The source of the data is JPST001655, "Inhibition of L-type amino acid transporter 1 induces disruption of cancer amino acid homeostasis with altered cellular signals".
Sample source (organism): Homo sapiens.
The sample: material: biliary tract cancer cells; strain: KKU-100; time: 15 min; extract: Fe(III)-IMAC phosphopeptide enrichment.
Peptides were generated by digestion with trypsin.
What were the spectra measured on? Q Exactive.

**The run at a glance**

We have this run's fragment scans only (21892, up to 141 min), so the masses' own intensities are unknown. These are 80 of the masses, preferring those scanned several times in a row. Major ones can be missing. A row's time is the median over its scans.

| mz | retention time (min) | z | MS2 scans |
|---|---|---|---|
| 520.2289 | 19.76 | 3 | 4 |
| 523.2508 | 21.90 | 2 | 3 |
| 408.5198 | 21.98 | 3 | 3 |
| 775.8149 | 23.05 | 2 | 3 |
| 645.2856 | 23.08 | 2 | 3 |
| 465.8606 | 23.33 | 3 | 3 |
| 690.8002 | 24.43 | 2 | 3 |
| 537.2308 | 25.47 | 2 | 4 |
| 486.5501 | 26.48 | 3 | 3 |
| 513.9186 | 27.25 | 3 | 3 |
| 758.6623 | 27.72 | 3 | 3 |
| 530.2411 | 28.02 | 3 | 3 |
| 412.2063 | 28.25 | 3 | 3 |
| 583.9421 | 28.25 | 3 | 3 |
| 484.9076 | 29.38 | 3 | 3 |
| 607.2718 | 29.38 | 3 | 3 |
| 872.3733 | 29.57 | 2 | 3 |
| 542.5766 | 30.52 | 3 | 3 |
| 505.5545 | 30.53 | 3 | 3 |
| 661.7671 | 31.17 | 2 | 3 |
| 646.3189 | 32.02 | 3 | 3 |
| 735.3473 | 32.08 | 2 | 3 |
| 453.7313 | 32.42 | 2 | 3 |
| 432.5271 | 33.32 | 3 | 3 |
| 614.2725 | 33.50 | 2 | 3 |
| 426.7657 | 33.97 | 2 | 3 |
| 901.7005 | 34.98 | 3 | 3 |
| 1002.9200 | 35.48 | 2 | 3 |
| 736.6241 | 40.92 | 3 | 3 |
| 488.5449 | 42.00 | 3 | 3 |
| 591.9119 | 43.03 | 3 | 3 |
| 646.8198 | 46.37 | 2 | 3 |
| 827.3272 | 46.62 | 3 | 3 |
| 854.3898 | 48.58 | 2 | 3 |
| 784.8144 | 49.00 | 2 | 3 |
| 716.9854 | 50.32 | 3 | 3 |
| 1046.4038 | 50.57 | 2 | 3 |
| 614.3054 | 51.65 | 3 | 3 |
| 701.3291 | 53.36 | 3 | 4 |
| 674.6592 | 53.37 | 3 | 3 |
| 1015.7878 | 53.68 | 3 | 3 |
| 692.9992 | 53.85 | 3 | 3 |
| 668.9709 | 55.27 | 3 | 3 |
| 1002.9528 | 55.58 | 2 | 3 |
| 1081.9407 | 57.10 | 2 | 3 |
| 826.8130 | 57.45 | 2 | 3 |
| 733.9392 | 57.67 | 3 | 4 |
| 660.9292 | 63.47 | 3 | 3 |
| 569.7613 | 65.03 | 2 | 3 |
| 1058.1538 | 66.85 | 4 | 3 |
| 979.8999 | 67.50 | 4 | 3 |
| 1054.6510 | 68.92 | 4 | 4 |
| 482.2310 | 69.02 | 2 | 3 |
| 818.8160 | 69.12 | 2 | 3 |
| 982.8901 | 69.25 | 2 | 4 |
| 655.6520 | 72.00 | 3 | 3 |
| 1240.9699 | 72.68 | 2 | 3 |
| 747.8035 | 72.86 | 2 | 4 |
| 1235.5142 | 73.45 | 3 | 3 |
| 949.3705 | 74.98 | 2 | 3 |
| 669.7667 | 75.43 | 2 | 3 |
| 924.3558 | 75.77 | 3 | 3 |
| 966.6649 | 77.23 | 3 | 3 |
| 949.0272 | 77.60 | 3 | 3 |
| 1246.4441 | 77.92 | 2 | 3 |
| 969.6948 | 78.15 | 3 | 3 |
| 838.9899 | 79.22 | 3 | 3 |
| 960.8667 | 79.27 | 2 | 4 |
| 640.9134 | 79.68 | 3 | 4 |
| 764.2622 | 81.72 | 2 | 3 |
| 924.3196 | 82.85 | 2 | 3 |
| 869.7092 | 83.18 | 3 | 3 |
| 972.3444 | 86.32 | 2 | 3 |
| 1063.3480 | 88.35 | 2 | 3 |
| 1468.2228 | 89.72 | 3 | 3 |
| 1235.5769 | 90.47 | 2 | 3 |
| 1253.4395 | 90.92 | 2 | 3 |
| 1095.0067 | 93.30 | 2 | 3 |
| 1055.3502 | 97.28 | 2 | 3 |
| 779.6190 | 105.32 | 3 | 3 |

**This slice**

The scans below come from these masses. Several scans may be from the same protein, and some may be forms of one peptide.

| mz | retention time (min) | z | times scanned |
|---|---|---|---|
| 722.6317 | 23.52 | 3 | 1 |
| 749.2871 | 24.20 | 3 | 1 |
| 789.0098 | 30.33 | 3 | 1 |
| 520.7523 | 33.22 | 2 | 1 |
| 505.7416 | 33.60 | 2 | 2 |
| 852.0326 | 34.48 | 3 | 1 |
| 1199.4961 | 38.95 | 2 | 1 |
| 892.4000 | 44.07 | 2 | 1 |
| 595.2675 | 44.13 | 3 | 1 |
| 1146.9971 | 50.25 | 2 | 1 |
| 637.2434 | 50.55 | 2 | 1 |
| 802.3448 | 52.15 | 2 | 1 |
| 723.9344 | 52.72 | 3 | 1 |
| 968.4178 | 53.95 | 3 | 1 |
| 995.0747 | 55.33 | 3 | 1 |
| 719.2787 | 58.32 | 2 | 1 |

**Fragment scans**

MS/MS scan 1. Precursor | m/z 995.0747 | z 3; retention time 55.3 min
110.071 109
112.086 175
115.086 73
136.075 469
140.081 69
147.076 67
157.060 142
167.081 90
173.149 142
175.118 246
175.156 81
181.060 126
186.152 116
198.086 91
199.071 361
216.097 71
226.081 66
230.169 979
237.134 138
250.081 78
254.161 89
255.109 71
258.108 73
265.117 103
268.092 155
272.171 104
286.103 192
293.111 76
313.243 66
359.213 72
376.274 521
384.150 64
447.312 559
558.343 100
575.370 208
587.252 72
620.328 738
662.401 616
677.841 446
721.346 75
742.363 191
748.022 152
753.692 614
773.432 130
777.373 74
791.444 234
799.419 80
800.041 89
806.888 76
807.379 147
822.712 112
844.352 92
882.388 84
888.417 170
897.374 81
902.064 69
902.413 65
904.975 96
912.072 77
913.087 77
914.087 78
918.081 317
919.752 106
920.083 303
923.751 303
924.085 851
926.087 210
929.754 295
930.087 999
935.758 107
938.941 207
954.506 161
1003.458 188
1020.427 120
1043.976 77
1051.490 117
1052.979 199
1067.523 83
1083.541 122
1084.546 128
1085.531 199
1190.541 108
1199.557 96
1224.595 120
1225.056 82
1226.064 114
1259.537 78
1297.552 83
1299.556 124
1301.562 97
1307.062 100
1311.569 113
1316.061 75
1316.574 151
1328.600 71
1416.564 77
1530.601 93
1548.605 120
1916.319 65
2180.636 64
Fragment ions:
112.086	R-NH3 immonium
136.075	Y immonium
199.071	b2-H3PO4
230.169	tag ion
286.103	b3-H3PO4
376.274	y1
447.312	y2
558.343	y3-NH3
575.370	y3
620.328	y8++
662.401	y4
677.841	y9++
742.363	y10++
773.432	y5-H2O
791.444	y5
806.888	y11++
888.417	y12++
938.941	y13++
954.506	y6
1003.458	y14++
1083.541	y7
1084.546	y7 13C
Likeliest peptide: (ac)-SS(ph)SSSS(ph)PRETYEEDREYESQAK(tmt)
Conf.: 0.20
Could also be: (ac)-S(ph)SSSSS(ph)PRETYEEDREYESQAK(tmt) (0.15); (ac)-SSSSS(ph)S(ph)PRETYEEDREYESQAK(tmt) (0.15); (ac)-SSS(ph)SSS(ph)PRETYEEDREYESQAK(tmt) (0.10)
Protein: Heterogeneous nuclear ribonucleoprotein L-like (HNRNPLL, Q8WVV9), if the peptide is right

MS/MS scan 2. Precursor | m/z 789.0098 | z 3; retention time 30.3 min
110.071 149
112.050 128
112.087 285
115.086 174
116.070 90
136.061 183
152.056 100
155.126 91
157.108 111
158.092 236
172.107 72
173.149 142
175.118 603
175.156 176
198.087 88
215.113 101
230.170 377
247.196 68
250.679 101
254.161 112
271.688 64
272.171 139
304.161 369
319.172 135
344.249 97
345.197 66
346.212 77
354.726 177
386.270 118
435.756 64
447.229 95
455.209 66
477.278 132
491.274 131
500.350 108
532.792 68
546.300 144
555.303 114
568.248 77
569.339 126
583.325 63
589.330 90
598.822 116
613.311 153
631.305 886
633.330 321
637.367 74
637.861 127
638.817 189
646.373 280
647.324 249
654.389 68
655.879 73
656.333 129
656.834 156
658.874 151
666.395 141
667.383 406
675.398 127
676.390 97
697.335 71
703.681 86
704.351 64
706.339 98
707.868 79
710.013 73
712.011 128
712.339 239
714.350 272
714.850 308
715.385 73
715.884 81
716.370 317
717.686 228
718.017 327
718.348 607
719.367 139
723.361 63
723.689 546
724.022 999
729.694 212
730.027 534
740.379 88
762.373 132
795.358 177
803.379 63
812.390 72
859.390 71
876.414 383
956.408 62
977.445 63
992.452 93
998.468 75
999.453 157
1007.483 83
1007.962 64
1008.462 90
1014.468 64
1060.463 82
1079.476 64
Fragment ions:
112.087	R-NH3 immonium
157.108	y1-H2O
158.092	y1-NH3
175.118	y1
215.113	y2-NH3
230.170	tag ion
271.688	b2++
319.172	y3
354.726	b4-H3PO4++
386.270	b1
447.229	y4
491.274	b7-H3PO4++
546.300	y5
555.303	b8-H3PO4++
633.330	y6
762.373	y7
859.390	y8-NH3
876.414	y8
1060.463	y10-H3PO4
Likeliest peptide: (tmt)-RRPS(ph)GSEQS(ph)DNESVQSGR
Conf.: 0.90
Could also be: (tmt)-RRPSGS(ph)EQS(ph)DNESVQSGR (0.10)
Protein: RNA polymerase-associated protein CTR9 homolog (CTR9, Q6PD62)

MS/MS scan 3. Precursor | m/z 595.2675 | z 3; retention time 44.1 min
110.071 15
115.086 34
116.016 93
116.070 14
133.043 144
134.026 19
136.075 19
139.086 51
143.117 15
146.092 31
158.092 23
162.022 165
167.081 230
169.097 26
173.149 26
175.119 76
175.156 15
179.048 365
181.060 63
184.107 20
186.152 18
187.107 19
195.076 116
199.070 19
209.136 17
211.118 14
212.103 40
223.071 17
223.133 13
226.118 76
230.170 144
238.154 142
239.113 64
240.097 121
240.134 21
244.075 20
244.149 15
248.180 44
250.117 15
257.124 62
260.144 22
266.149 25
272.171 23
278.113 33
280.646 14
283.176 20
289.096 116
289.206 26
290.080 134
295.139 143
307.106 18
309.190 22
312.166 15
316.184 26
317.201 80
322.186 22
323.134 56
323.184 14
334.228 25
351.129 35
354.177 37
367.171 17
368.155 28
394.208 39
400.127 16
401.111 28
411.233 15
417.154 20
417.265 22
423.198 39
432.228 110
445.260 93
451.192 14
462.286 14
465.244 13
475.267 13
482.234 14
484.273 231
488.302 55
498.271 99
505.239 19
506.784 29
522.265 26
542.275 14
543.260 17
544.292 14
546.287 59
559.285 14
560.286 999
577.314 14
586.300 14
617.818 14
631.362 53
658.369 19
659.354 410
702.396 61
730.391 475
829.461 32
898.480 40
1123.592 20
Fragment ions:
133.043	C(cam) immonium
179.048	y1
226.118	internal-PQ
230.170	tag ion
257.124	internal-QQ
289.096	y2-H2O
289.206	a1
290.080	y2-NH3
307.106	y2
317.201	b1
354.177	internal-PQQ
417.154	y3-H2O
417.265	a2
445.260	b2
482.234	internal-PQQQ
542.275	b3-H2O
543.260	b3-NH3
560.286	b3
631.362	a4
659.354	b4
702.396	a5
730.391	b5
829.461	b6
898.480	b7-H3PO4
1123.592	b9-H3PO4
Likeliest peptide: (tmt)-SQDVAVS(ph)PQQQQC(cam)
Conf.: 0.99
Protein: Enhancer of mRNA-decapping protein 3 (EDC3, Q96F86)

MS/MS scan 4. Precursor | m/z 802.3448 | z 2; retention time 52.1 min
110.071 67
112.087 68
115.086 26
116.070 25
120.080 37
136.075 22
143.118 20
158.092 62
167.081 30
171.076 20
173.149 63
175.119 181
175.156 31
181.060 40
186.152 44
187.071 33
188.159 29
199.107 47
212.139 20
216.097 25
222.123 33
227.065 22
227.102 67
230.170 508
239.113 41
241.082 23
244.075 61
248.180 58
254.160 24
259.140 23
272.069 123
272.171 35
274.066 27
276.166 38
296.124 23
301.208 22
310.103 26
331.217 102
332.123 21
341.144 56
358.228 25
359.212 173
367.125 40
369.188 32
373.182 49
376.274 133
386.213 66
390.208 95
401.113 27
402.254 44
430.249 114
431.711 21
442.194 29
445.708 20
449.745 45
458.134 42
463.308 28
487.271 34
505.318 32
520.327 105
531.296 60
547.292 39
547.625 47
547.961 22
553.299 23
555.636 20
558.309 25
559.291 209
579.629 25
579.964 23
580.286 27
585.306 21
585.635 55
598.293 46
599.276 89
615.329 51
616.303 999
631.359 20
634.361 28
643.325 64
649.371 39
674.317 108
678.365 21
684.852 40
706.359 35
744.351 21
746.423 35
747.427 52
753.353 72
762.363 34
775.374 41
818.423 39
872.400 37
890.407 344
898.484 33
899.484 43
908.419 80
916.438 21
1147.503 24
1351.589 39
Fragment ions:
112.087	R-NH3 immonium
120.080	F immonium
158.092	y1-NH3
175.119	y1
199.107	internal-PE-CO
216.097	internal-NT
227.102	internal-PE
230.170	tag ion
259.140	y2-NH3
276.166	y2
331.217	a1
341.144	internal-PEN
359.212	b1
373.182	y3-NH3
390.208	y3
402.254	a2
430.249	b2
442.194	internal-PENT
531.296	a3
559.291	b3
598.293	y5-H2O
599.276	y5-NH3
616.303	y5
678.365	a4
706.359	b4
753.353	parent-H3PO4++
775.374	b5-H3PO4
890.407	b6-H3PO4
1147.503	y10-H3PO4
Likeliest peptide: (tmt)-EAEFS(ph)DPENTR
Conf.: 0.99
Protein: RNA-binding protein 20 (RBM20, Q5T481)

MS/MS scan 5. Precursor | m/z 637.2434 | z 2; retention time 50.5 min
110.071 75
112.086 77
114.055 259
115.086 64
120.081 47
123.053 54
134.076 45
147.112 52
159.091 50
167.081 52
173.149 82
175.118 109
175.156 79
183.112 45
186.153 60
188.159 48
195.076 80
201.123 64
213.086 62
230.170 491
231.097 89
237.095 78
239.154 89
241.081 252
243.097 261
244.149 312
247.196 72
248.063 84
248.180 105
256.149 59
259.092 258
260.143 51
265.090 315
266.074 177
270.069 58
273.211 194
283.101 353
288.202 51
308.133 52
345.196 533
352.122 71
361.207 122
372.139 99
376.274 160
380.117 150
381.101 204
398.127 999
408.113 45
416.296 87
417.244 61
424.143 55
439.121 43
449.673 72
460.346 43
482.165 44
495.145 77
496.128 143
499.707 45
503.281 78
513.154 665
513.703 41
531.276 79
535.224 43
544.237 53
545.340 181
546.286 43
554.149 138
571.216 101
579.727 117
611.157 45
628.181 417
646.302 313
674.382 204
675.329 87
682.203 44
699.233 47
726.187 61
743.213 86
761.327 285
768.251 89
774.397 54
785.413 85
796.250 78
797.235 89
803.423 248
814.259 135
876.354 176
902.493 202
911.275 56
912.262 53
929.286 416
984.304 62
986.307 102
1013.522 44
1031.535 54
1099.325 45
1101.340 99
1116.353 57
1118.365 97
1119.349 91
Fragment ions:
159.091	W immonium
230.170	tag ion
270.069	y2
345.196	b1
380.117	y3-H2O
381.101	y3-NH3
398.127	y3
495.145	y4-H2O
496.128	y4-NH3
503.281	a2
513.154	y4
531.276	b2
611.157	y5-NH3
628.181	y5
646.302	b3
726.187	y6-NH3
743.213	y6
761.327	b4
876.354	b5
911.275	y7-H2O
912.262	y7-NH3
929.286	y7
Likeliest peptide: (tmt)-DWDDDQND + a sodium ion in place of a proton (+21.982 Da) (site open)
Conf.: 0.90
Protein: T-complex protein 1 subunit theta (CCT8, P50990)

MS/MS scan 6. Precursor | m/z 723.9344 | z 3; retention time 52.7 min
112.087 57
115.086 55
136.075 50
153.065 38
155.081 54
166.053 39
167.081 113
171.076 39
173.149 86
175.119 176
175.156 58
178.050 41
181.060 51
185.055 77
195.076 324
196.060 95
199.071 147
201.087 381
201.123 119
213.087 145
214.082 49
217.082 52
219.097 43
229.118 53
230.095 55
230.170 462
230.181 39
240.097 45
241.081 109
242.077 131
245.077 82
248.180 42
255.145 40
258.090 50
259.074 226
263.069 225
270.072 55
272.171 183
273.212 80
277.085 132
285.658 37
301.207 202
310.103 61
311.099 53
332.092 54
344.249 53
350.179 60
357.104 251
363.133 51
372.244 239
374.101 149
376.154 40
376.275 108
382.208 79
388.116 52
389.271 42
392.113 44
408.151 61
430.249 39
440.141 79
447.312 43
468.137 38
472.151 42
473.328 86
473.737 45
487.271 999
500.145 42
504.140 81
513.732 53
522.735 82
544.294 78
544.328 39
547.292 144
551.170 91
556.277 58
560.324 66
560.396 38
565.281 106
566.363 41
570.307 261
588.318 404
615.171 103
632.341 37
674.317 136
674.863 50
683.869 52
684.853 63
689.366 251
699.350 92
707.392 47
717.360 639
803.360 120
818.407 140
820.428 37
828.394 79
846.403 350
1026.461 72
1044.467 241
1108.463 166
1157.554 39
Fragment ions:
201.087	y2-H2O
219.097	y2
230.170	tag ion
273.212	a1
301.207	b1
344.249	a2
372.244	b2
374.101	internal-EM(ox)D-H2O
376.154	internal-M(ox)DI
392.113	internal-EM(ox)D
487.271	b3
560.324	a4
570.307	b4-H2O
588.318	b4
689.366	a5
699.350	b5-H2O
717.360	b5
818.407	a6
828.394	b6-H2O
846.403	b6
1044.467	b8-CH4SO
1108.463	b8
1157.554	b9-CH4SO
Likeliest peptide: (tmt)-AADTEEM(ox)DIEM(ox)DS(ph)GDEA
Conf.: 0.99
Protein: Methyl-CpG-binding domain protein 2 (MBD2, Q9UBB5)

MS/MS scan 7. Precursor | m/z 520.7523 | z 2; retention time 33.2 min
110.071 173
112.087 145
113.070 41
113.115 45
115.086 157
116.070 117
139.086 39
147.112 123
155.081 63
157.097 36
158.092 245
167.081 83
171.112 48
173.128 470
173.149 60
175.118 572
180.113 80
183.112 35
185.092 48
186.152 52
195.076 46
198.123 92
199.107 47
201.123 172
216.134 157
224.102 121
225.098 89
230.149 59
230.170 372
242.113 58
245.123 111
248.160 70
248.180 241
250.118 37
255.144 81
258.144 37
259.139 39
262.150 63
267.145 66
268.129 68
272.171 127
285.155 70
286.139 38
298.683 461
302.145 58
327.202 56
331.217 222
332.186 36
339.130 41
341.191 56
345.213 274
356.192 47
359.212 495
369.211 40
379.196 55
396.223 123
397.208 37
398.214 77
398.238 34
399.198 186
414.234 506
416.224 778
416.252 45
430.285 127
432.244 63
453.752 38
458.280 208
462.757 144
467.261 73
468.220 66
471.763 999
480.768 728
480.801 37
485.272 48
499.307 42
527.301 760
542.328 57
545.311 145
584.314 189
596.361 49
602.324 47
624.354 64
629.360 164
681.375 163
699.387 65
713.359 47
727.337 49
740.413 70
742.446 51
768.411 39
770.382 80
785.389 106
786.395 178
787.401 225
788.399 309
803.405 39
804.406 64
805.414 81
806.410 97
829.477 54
Fragment ions:
112.087	R-NH3 immonium
158.092	y1-NH3
175.118	y1
224.102	internal-PGS-H2O
230.170	tag ion
242.113	internal-PGS
245.123	y2-NH3
262.150	y2
302.145	y3-NH3
331.217	a1
359.212	b1
398.214	y4-H2O
399.198	y4-NH3
416.224	y4
430.285	a2
458.280	b2
471.763	parent-H3PO4++
527.301	b3-H3PO4
584.314	y6-H3PO4
624.354	b4-H3PO4
681.375	b5-H3PO4
768.411	b6-H3PO4
Likeliest peptide: (tmt)-EVS(ph)PGSR
Conf.: 0.90

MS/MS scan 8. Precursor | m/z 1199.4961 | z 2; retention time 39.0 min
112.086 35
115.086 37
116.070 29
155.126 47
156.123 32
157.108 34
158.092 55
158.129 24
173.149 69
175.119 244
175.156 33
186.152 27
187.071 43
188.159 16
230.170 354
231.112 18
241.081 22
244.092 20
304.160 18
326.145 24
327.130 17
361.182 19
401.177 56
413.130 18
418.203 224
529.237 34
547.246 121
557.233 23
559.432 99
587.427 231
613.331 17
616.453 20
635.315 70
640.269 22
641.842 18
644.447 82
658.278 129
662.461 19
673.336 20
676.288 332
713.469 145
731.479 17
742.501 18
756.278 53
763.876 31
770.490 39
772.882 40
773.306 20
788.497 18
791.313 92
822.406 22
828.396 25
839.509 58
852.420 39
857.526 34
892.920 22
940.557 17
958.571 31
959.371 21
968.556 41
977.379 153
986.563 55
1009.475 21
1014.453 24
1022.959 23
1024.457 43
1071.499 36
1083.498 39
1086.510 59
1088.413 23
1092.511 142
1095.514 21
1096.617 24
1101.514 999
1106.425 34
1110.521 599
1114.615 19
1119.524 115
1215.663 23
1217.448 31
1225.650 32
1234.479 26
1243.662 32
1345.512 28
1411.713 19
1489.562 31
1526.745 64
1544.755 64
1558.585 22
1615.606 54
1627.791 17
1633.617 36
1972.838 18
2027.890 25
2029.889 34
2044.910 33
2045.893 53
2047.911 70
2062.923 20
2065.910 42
Fragment ions:
112.086	R-NH3 immonium
157.108	y1-H2O
158.092	y1-NH3
175.119	y1
230.170	tag ion
244.092	internal-EGG
304.160	y2
361.182	y3
401.177	y4-NH3
418.203	y4
529.237	y5-H2O
547.246	y5
559.432	a1
587.427	b1
616.453	a2
644.447	b2
658.278	y6-H2O
676.288	y6
713.469	b3-H3PO4
770.490	b4-H3PO4
773.306	y7-H2O
791.313	y7
959.371	y9-H2O
977.379	y9
1088.413	y10-H2O
1106.425	y10
1217.448	y11-NH3
1234.479	y11
1345.512	y12-H2O
1489.562	y14-H3PO4
Likeliest peptide: (tmt)-K(tmt)GS(ph)GS(ph)EQEGEDEEGGER
Conf.: 0.99
Protein: RNA polymerase-associated protein CTR9 homolog (CTR9, Q6PD62)

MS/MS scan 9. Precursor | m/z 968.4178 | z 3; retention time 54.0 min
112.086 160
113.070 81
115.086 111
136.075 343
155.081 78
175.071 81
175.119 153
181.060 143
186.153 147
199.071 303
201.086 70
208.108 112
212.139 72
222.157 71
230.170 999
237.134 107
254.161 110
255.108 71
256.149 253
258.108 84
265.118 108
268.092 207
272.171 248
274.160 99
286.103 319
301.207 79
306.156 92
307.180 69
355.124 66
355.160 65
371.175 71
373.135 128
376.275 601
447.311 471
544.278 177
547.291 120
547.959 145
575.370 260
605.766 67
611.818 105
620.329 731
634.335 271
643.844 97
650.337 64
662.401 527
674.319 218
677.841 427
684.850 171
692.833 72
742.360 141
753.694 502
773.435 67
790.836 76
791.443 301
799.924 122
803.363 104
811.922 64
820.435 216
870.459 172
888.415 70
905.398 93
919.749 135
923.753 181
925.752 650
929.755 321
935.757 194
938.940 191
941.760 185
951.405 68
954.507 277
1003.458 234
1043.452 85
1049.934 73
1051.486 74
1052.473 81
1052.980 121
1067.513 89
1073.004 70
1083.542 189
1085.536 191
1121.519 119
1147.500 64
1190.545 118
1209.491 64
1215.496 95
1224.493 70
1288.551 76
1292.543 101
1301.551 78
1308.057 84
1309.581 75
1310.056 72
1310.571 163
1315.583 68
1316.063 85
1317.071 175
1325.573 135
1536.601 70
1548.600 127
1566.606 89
Fragment ions:
112.086	R-NH3 immonium
136.075	Y immonium
199.071	b2-H2O
230.170	tag ion
286.103	b3-H2O
373.135	b4-H2O
376.275	y1
447.311	y2
575.370	y3
611.818	y8-NH3++
620.329	y8++
662.401	y4
677.841	y9++
742.360	y10++
773.435	y5-H2O
791.443	y5
888.415	y12++
935.757	parent-H3PO4+++
938.940	y13++
954.507	y6
1003.458	y14++
1073.004	y15-NH3++
1083.542	y7
1121.519	y16-NH3++
1215.496	b21-H3PO4++
1566.606	b14-H3PO4
Likeliest peptide: (ac)-SSSSSS(ph)PRETYEEDREYESQAK(tmt)
Conf.: 0.25
Could also be: (ac)-SSS(ph)SSSPRETYEEDREYESQAK(tmt) (0.20); (ac)-S(ph)SSSSSPRETYEEDREYESQAK(tmt) (0.20); (ac)-SS(ph)SSSSPRETYEEDREYESQAK(tmt) (0.15)
Protein: Heterogeneous nuclear ribonucleoprotein L-like (HNRNPLL, Q8WVV9), if the peptide is right

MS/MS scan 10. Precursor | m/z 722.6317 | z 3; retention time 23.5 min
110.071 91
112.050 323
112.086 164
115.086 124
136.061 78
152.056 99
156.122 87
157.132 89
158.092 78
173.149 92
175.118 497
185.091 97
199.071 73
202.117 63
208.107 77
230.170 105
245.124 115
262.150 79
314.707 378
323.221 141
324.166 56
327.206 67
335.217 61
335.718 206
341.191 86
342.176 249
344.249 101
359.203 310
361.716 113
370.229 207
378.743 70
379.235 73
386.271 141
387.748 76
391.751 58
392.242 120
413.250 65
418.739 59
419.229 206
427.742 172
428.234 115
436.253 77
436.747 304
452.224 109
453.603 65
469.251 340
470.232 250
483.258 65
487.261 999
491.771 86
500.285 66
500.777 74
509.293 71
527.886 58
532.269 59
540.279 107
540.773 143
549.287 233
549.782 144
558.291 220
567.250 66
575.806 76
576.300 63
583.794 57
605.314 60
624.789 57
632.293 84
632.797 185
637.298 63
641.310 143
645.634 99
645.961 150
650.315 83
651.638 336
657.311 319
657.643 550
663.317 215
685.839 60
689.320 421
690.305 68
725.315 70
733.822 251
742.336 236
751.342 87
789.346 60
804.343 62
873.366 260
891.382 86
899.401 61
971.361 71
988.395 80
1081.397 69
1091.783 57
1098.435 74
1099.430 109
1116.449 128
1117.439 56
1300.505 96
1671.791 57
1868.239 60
Fragment ions:
112.086	R-NH3 immonium
158.092	y1-NH3
175.118	y1
230.170	tag ion
245.124	y2-NH3
262.150	y2
327.206	b3-NH3++
335.718	b3++
341.191	y3-H2O
342.176	y3-NH3
359.203	y3
370.229	b4-H3PO4++
386.271	b1
427.742	b5-H3PO4++
469.251	y4-H2O
470.232	y4-NH3
487.261	y4
491.771	b6-H3PO4++
549.287	b7-H3PO4++
689.320	y6
804.343	y7
873.366	y8-H3PO4
988.395	y9-H3PO4
1116.449	y10-H3PO4
Likeliest peptide: (tmt)-RQRS(ph)DQDS(ph)DSDQPSR
Conf.: 0.99
Protein: RNA polymerase-associated protein CTR9 homolog (CTR9, Q6PD62)

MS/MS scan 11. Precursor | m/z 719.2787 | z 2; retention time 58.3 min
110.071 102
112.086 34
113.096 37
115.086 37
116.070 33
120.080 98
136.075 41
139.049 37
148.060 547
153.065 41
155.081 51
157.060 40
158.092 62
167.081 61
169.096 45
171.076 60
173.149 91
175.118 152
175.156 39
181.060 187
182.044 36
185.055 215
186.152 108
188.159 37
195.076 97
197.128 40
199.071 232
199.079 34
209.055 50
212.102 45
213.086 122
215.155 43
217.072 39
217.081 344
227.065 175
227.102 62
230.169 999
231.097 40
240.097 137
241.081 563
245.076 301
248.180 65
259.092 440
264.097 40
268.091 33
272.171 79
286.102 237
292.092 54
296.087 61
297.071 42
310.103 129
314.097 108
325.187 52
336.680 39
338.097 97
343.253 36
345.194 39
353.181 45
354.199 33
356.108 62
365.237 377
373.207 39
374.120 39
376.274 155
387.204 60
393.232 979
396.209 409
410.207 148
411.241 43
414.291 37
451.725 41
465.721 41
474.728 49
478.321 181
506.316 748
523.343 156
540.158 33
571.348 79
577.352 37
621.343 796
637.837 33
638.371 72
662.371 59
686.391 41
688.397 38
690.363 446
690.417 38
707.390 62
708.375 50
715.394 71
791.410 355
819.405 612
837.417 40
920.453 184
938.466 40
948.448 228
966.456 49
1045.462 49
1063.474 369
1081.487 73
Fragment ions:
136.075	Y immonium
148.060	y1
230.169	tag ion
259.092	y2-H2O
365.237	a1
374.120	y3-H2O
393.232	b1
478.321	a2
506.316	b2
621.343	b3
690.363	b4-H3PO4
819.405	b5-H3PO4
948.448	b6-H3PO4
1063.474	b7-H3PO4
Likeliest peptide: (tmt)-YLDS(ph)EEDEE
Conf.: 0.99
Protein: Interferon alpha-inducible protein 6 (IFI6, P09912)

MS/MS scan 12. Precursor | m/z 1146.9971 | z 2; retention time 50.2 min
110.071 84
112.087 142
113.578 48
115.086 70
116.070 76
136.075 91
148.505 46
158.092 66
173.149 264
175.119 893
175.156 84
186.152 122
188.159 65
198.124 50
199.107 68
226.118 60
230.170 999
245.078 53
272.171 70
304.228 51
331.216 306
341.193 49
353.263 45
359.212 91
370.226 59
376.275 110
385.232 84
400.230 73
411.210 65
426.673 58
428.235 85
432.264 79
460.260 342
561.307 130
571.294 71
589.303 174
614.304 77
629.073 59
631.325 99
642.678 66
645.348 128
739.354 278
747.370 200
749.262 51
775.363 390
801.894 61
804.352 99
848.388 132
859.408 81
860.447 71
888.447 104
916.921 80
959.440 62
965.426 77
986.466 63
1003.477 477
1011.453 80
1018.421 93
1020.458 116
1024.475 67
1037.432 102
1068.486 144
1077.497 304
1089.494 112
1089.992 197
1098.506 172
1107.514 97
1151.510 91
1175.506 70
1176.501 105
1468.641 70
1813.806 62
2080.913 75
Fragment ions:
112.087	R-NH3 immonium
136.075	Y immonium
158.092	y1-NH3
175.119	y1
230.170	tag ion
331.216	b1
428.235	y3-NH3
432.264	a2
460.260	b2
561.307	a3
571.294	b3-H2O
589.303	b3
614.304	y5-NH3
631.325	y5
747.370	a5
775.363	b5
888.447	b6
1003.477	b7
Likeliest peptide: (tmt)-TEEGEIDYS(ph)AEEGENRR
Conf.: 0.80
Could also be: (tmt)-TEEGEIDY(ph)SAEEGENRR (0.20)
Protein: Heterogeneous nuclear ribonucleoprotein L-like (HNRNPLL, Q8WVV9)

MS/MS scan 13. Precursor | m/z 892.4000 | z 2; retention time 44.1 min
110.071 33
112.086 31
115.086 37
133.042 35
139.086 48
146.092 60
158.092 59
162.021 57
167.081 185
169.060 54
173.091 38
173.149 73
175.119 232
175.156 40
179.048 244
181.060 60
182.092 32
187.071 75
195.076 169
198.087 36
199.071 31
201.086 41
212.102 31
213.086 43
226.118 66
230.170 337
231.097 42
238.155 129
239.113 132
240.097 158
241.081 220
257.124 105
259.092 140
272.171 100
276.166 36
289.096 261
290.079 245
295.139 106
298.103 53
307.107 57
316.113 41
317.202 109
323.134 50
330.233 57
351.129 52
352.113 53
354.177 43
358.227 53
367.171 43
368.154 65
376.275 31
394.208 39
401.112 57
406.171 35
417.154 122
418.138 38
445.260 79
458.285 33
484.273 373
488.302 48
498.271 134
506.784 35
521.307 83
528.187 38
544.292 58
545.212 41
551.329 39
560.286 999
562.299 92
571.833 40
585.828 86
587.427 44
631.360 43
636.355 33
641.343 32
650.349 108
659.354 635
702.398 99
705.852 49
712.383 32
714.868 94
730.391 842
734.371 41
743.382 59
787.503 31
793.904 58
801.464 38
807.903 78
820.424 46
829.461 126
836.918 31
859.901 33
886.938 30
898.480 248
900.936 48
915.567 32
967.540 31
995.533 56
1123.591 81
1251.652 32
The same neutral mass as scan 3, at another charge and at about the same time. Shared peaks include scan 3's b1, b2, b3, b4, b5, b6, y1 and y2.
Fragment ions:
133.042	C(cam) immonium
179.048	y1
230.170	tag ion
289.096	y2-H2O
290.079	y2-NH3
307.107	y2
317.202	b1
354.177	internal-PQQ
417.154	y3-H2O
418.138	y3-NH3
445.260	b2
545.212	y4-H2O
560.286	b3
631.360	a4
641.343	b4-H2O
659.354	b4
702.398	a5
712.383	b5-H2O
730.391	b5
801.464	a6
829.461	b6
898.480	b7-H3PO4
995.533	b8-H3PO4
1123.591	b9-H3PO4
1251.652	b10-H3PO4
Likeliest peptide: (tmt)-SQDVAVS(ph)PQQQQC(cam)
Conf.: 0.99
Protein: Enhancer of mRNA-decapping protein 3 (EDC3, Q96F86)

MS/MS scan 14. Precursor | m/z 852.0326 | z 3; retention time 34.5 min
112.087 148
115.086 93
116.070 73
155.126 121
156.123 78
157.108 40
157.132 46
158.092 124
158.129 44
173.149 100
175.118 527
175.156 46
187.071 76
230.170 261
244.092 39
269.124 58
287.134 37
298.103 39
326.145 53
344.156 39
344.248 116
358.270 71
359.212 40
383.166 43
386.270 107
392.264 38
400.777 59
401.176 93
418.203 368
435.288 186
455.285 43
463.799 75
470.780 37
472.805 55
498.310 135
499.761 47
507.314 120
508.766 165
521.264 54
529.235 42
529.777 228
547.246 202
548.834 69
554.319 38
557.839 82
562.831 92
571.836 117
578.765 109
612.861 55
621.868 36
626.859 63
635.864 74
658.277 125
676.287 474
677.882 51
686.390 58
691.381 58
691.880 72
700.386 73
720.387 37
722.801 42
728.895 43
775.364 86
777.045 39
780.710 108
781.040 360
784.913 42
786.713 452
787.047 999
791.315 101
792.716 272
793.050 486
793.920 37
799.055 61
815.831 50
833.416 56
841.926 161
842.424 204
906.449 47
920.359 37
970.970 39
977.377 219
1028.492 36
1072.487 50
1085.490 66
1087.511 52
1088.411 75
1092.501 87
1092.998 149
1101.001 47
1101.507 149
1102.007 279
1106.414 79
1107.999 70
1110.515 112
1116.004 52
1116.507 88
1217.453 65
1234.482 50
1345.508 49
Compared with scan 8, this peptide measures about 156.10 Da heavier. Recurring here: scan 8's y1, y4, y5, y6, y7, y9, y10 and y11.
Fragment ions:
112.087	R-NH3 immonium
157.108	y1-H2O
158.092	y1-NH3
175.118	y1
230.170	tag ion
244.092	internal-EGG
287.134	y2-NH3
344.156	y3-NH3
386.270	b1
392.264	b3-NH3++
400.777	b3++
401.176	y4-NH3
418.203	y4
435.288	b4-H3PO4++
463.799	b5-H3PO4++
529.235	y5-H2O
547.246	y5
658.277	y6-H2O
676.287	y6
791.315	y7
920.359	y8
977.377	y9
1088.411	y10-H2O
1106.414	y10
1217.453	y11-NH3
1234.482	y11
1345.508	y12-H2O
Likeliest peptide: (tmt)-RK(tmt)GS(ph)GS(ph)EQEGEDEEGGER
Conf.: 0.99
Protein: RNA polymerase-associated protein CTR9 homolog (CTR9, Q6PD62)

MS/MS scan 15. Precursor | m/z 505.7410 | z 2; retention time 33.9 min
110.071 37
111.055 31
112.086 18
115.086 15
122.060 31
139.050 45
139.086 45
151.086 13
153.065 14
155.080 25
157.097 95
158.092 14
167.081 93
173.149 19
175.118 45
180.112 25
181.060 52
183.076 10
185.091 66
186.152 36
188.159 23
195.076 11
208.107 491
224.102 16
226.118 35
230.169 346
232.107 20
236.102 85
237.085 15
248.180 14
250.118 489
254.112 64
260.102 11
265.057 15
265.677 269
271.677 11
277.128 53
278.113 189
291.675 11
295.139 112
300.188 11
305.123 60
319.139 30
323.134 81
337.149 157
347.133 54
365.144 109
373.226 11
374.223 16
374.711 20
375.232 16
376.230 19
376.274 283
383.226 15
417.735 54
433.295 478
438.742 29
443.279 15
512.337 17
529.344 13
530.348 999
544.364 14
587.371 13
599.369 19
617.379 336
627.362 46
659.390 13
Fragment ions:
230.169	tag ion
300.188	y4-H2O++
376.274	y1
433.295	y2
512.337	y3-H2O
530.348	y3
599.369	y4-H2O
617.379	y4
Likeliest peptide: (ac)-SS(ph)PSPGK(tmt)
Conf.: 0.85
Could also be: (ac)-S(ph)SPSPGK(tmt) (0.10)
Protein: Ubiquitin-conjugating enzyme E2 H (UBE2H, P62256)

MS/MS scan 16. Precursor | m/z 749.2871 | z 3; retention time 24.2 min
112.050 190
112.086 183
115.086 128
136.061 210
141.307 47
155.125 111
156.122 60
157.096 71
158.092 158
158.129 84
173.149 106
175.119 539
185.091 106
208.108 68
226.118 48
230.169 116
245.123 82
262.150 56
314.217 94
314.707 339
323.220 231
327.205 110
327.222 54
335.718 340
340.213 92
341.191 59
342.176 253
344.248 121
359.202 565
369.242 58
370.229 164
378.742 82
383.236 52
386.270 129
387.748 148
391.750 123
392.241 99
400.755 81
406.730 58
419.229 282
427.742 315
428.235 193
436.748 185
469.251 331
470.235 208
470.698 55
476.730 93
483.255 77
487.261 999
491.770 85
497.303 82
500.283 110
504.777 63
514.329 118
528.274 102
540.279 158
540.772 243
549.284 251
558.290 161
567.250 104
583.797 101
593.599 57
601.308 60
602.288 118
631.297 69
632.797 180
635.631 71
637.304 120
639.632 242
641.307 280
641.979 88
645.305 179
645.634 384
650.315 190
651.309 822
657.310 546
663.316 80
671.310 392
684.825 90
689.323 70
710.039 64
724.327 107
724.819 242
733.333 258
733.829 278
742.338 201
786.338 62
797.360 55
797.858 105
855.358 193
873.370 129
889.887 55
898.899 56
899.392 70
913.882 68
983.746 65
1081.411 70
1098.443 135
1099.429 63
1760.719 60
Compared with scan 10, the neutral mass is about 79.97 Da heavier. The peaks in common include scan 10's b1, b3++, y1, y2, y3 and y4.
Fragment ions:
112.086	R-NH3 immonium
158.092	y1-NH3
175.119	y1
230.169	tag ion
245.123	y2-NH3
262.150	y2
327.205	b3-NH3++
335.718	b3++
341.191	y3-H2O
342.176	y3-NH3
359.202	y3
370.229	b4-H3PO4++
386.270	b1
427.742	b5-H3PO4++
469.251	y4-H2O
470.235	y4-NH3
476.730	b5++
487.261	y4
491.770	b6-H3PO4++
497.303	b2-NH3
514.329	b2
549.284	b7-H3PO4++
602.288	y5
671.310	y6-H3PO4
786.338	y7-H3PO4
Likeliest peptide: (tmt)-RQRS(ph)DQDS(ph)DS(ph)DQPSR
Conf.: 0.99
Protein: RNA polymerase-associated protein CTR9 homolog (CTR9, Q6PD62)

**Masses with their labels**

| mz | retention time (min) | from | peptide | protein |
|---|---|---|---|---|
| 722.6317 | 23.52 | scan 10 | (tmt)-RQRS(ph)DQDS(ph)DSDQPSR | CTR9 |
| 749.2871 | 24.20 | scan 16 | (tmt)-RQRS(ph)DQDS(ph)DS(ph)DQPSR | CTR9 |
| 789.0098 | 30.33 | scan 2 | (tmt)-RRPS(ph)GSEQS(ph)DNESVQSGR (site uncertain) | CTR9 |
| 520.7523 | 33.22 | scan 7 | (tmt)-EVS(ph)PGSR | - |
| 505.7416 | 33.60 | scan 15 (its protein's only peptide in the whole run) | (ac)-SS(ph)PSPGK(tmt) (site uncertain) | UBE2H (rests on one peptide) |
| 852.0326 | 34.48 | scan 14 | (tmt)-RK(tmt)GS(ph)GS(ph)EQEGEDEEGGER | CTR9 |
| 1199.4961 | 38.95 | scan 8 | (tmt)-K(tmt)GS(ph)GS(ph)EQEGEDEEGGER | CTR9 |
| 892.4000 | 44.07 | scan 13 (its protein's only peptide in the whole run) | (tmt)-SQDVAVS(ph)PQQQQC(cam) | EDC3 (rests on one peptide) |
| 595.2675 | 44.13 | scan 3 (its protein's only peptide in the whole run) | (tmt)-SQDVAVS(ph)PQQQQC(cam) | EDC3 (rests on one peptide) |
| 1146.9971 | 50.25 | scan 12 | (tmt)-TEEGEIDYS(ph)AEEGENRR (site uncertain) | HNRNPLL |
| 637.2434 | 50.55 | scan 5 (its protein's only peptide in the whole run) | (tmt)-DWDDDQND plus a sodium ion in place of a proton (+21.982 Da), site not determined | CCT8 (rests on one peptide) |
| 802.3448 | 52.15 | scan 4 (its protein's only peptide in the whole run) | (tmt)-EAEFS(ph)DPENTR | RBM20 (rests on one peptide) |
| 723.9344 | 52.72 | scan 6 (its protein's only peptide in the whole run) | (tmt)-AADTEEM(ox)DIEM(ox)DS(ph)GDEA | MBD2 (rests on one peptide) |
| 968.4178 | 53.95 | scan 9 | (ac)-SSSSSS(ph)PRETYEEDREYESQAK(tmt) (only a guess) | HNRNPLL, if the peptide is right |
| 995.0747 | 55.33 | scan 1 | (ac)-SS(ph)SSSS(ph)PRETYEEDREYESQAK(tmt) (only a guess) | HNRNPLL, if the peptide is right |
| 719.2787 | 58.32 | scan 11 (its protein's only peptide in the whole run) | (tmt)-YLDS(ph)EEDEE | IFI6 (rests on one peptide) |

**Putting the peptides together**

- Scans 2, 8, 10, 14 and 16: 4 peptides of RNA polymerase-associated protein CTR9 homolog (CTR9, Q6PD62). These scans cover residues 938-955, 1078-1092 and 1094-1111 of its 1173 residues.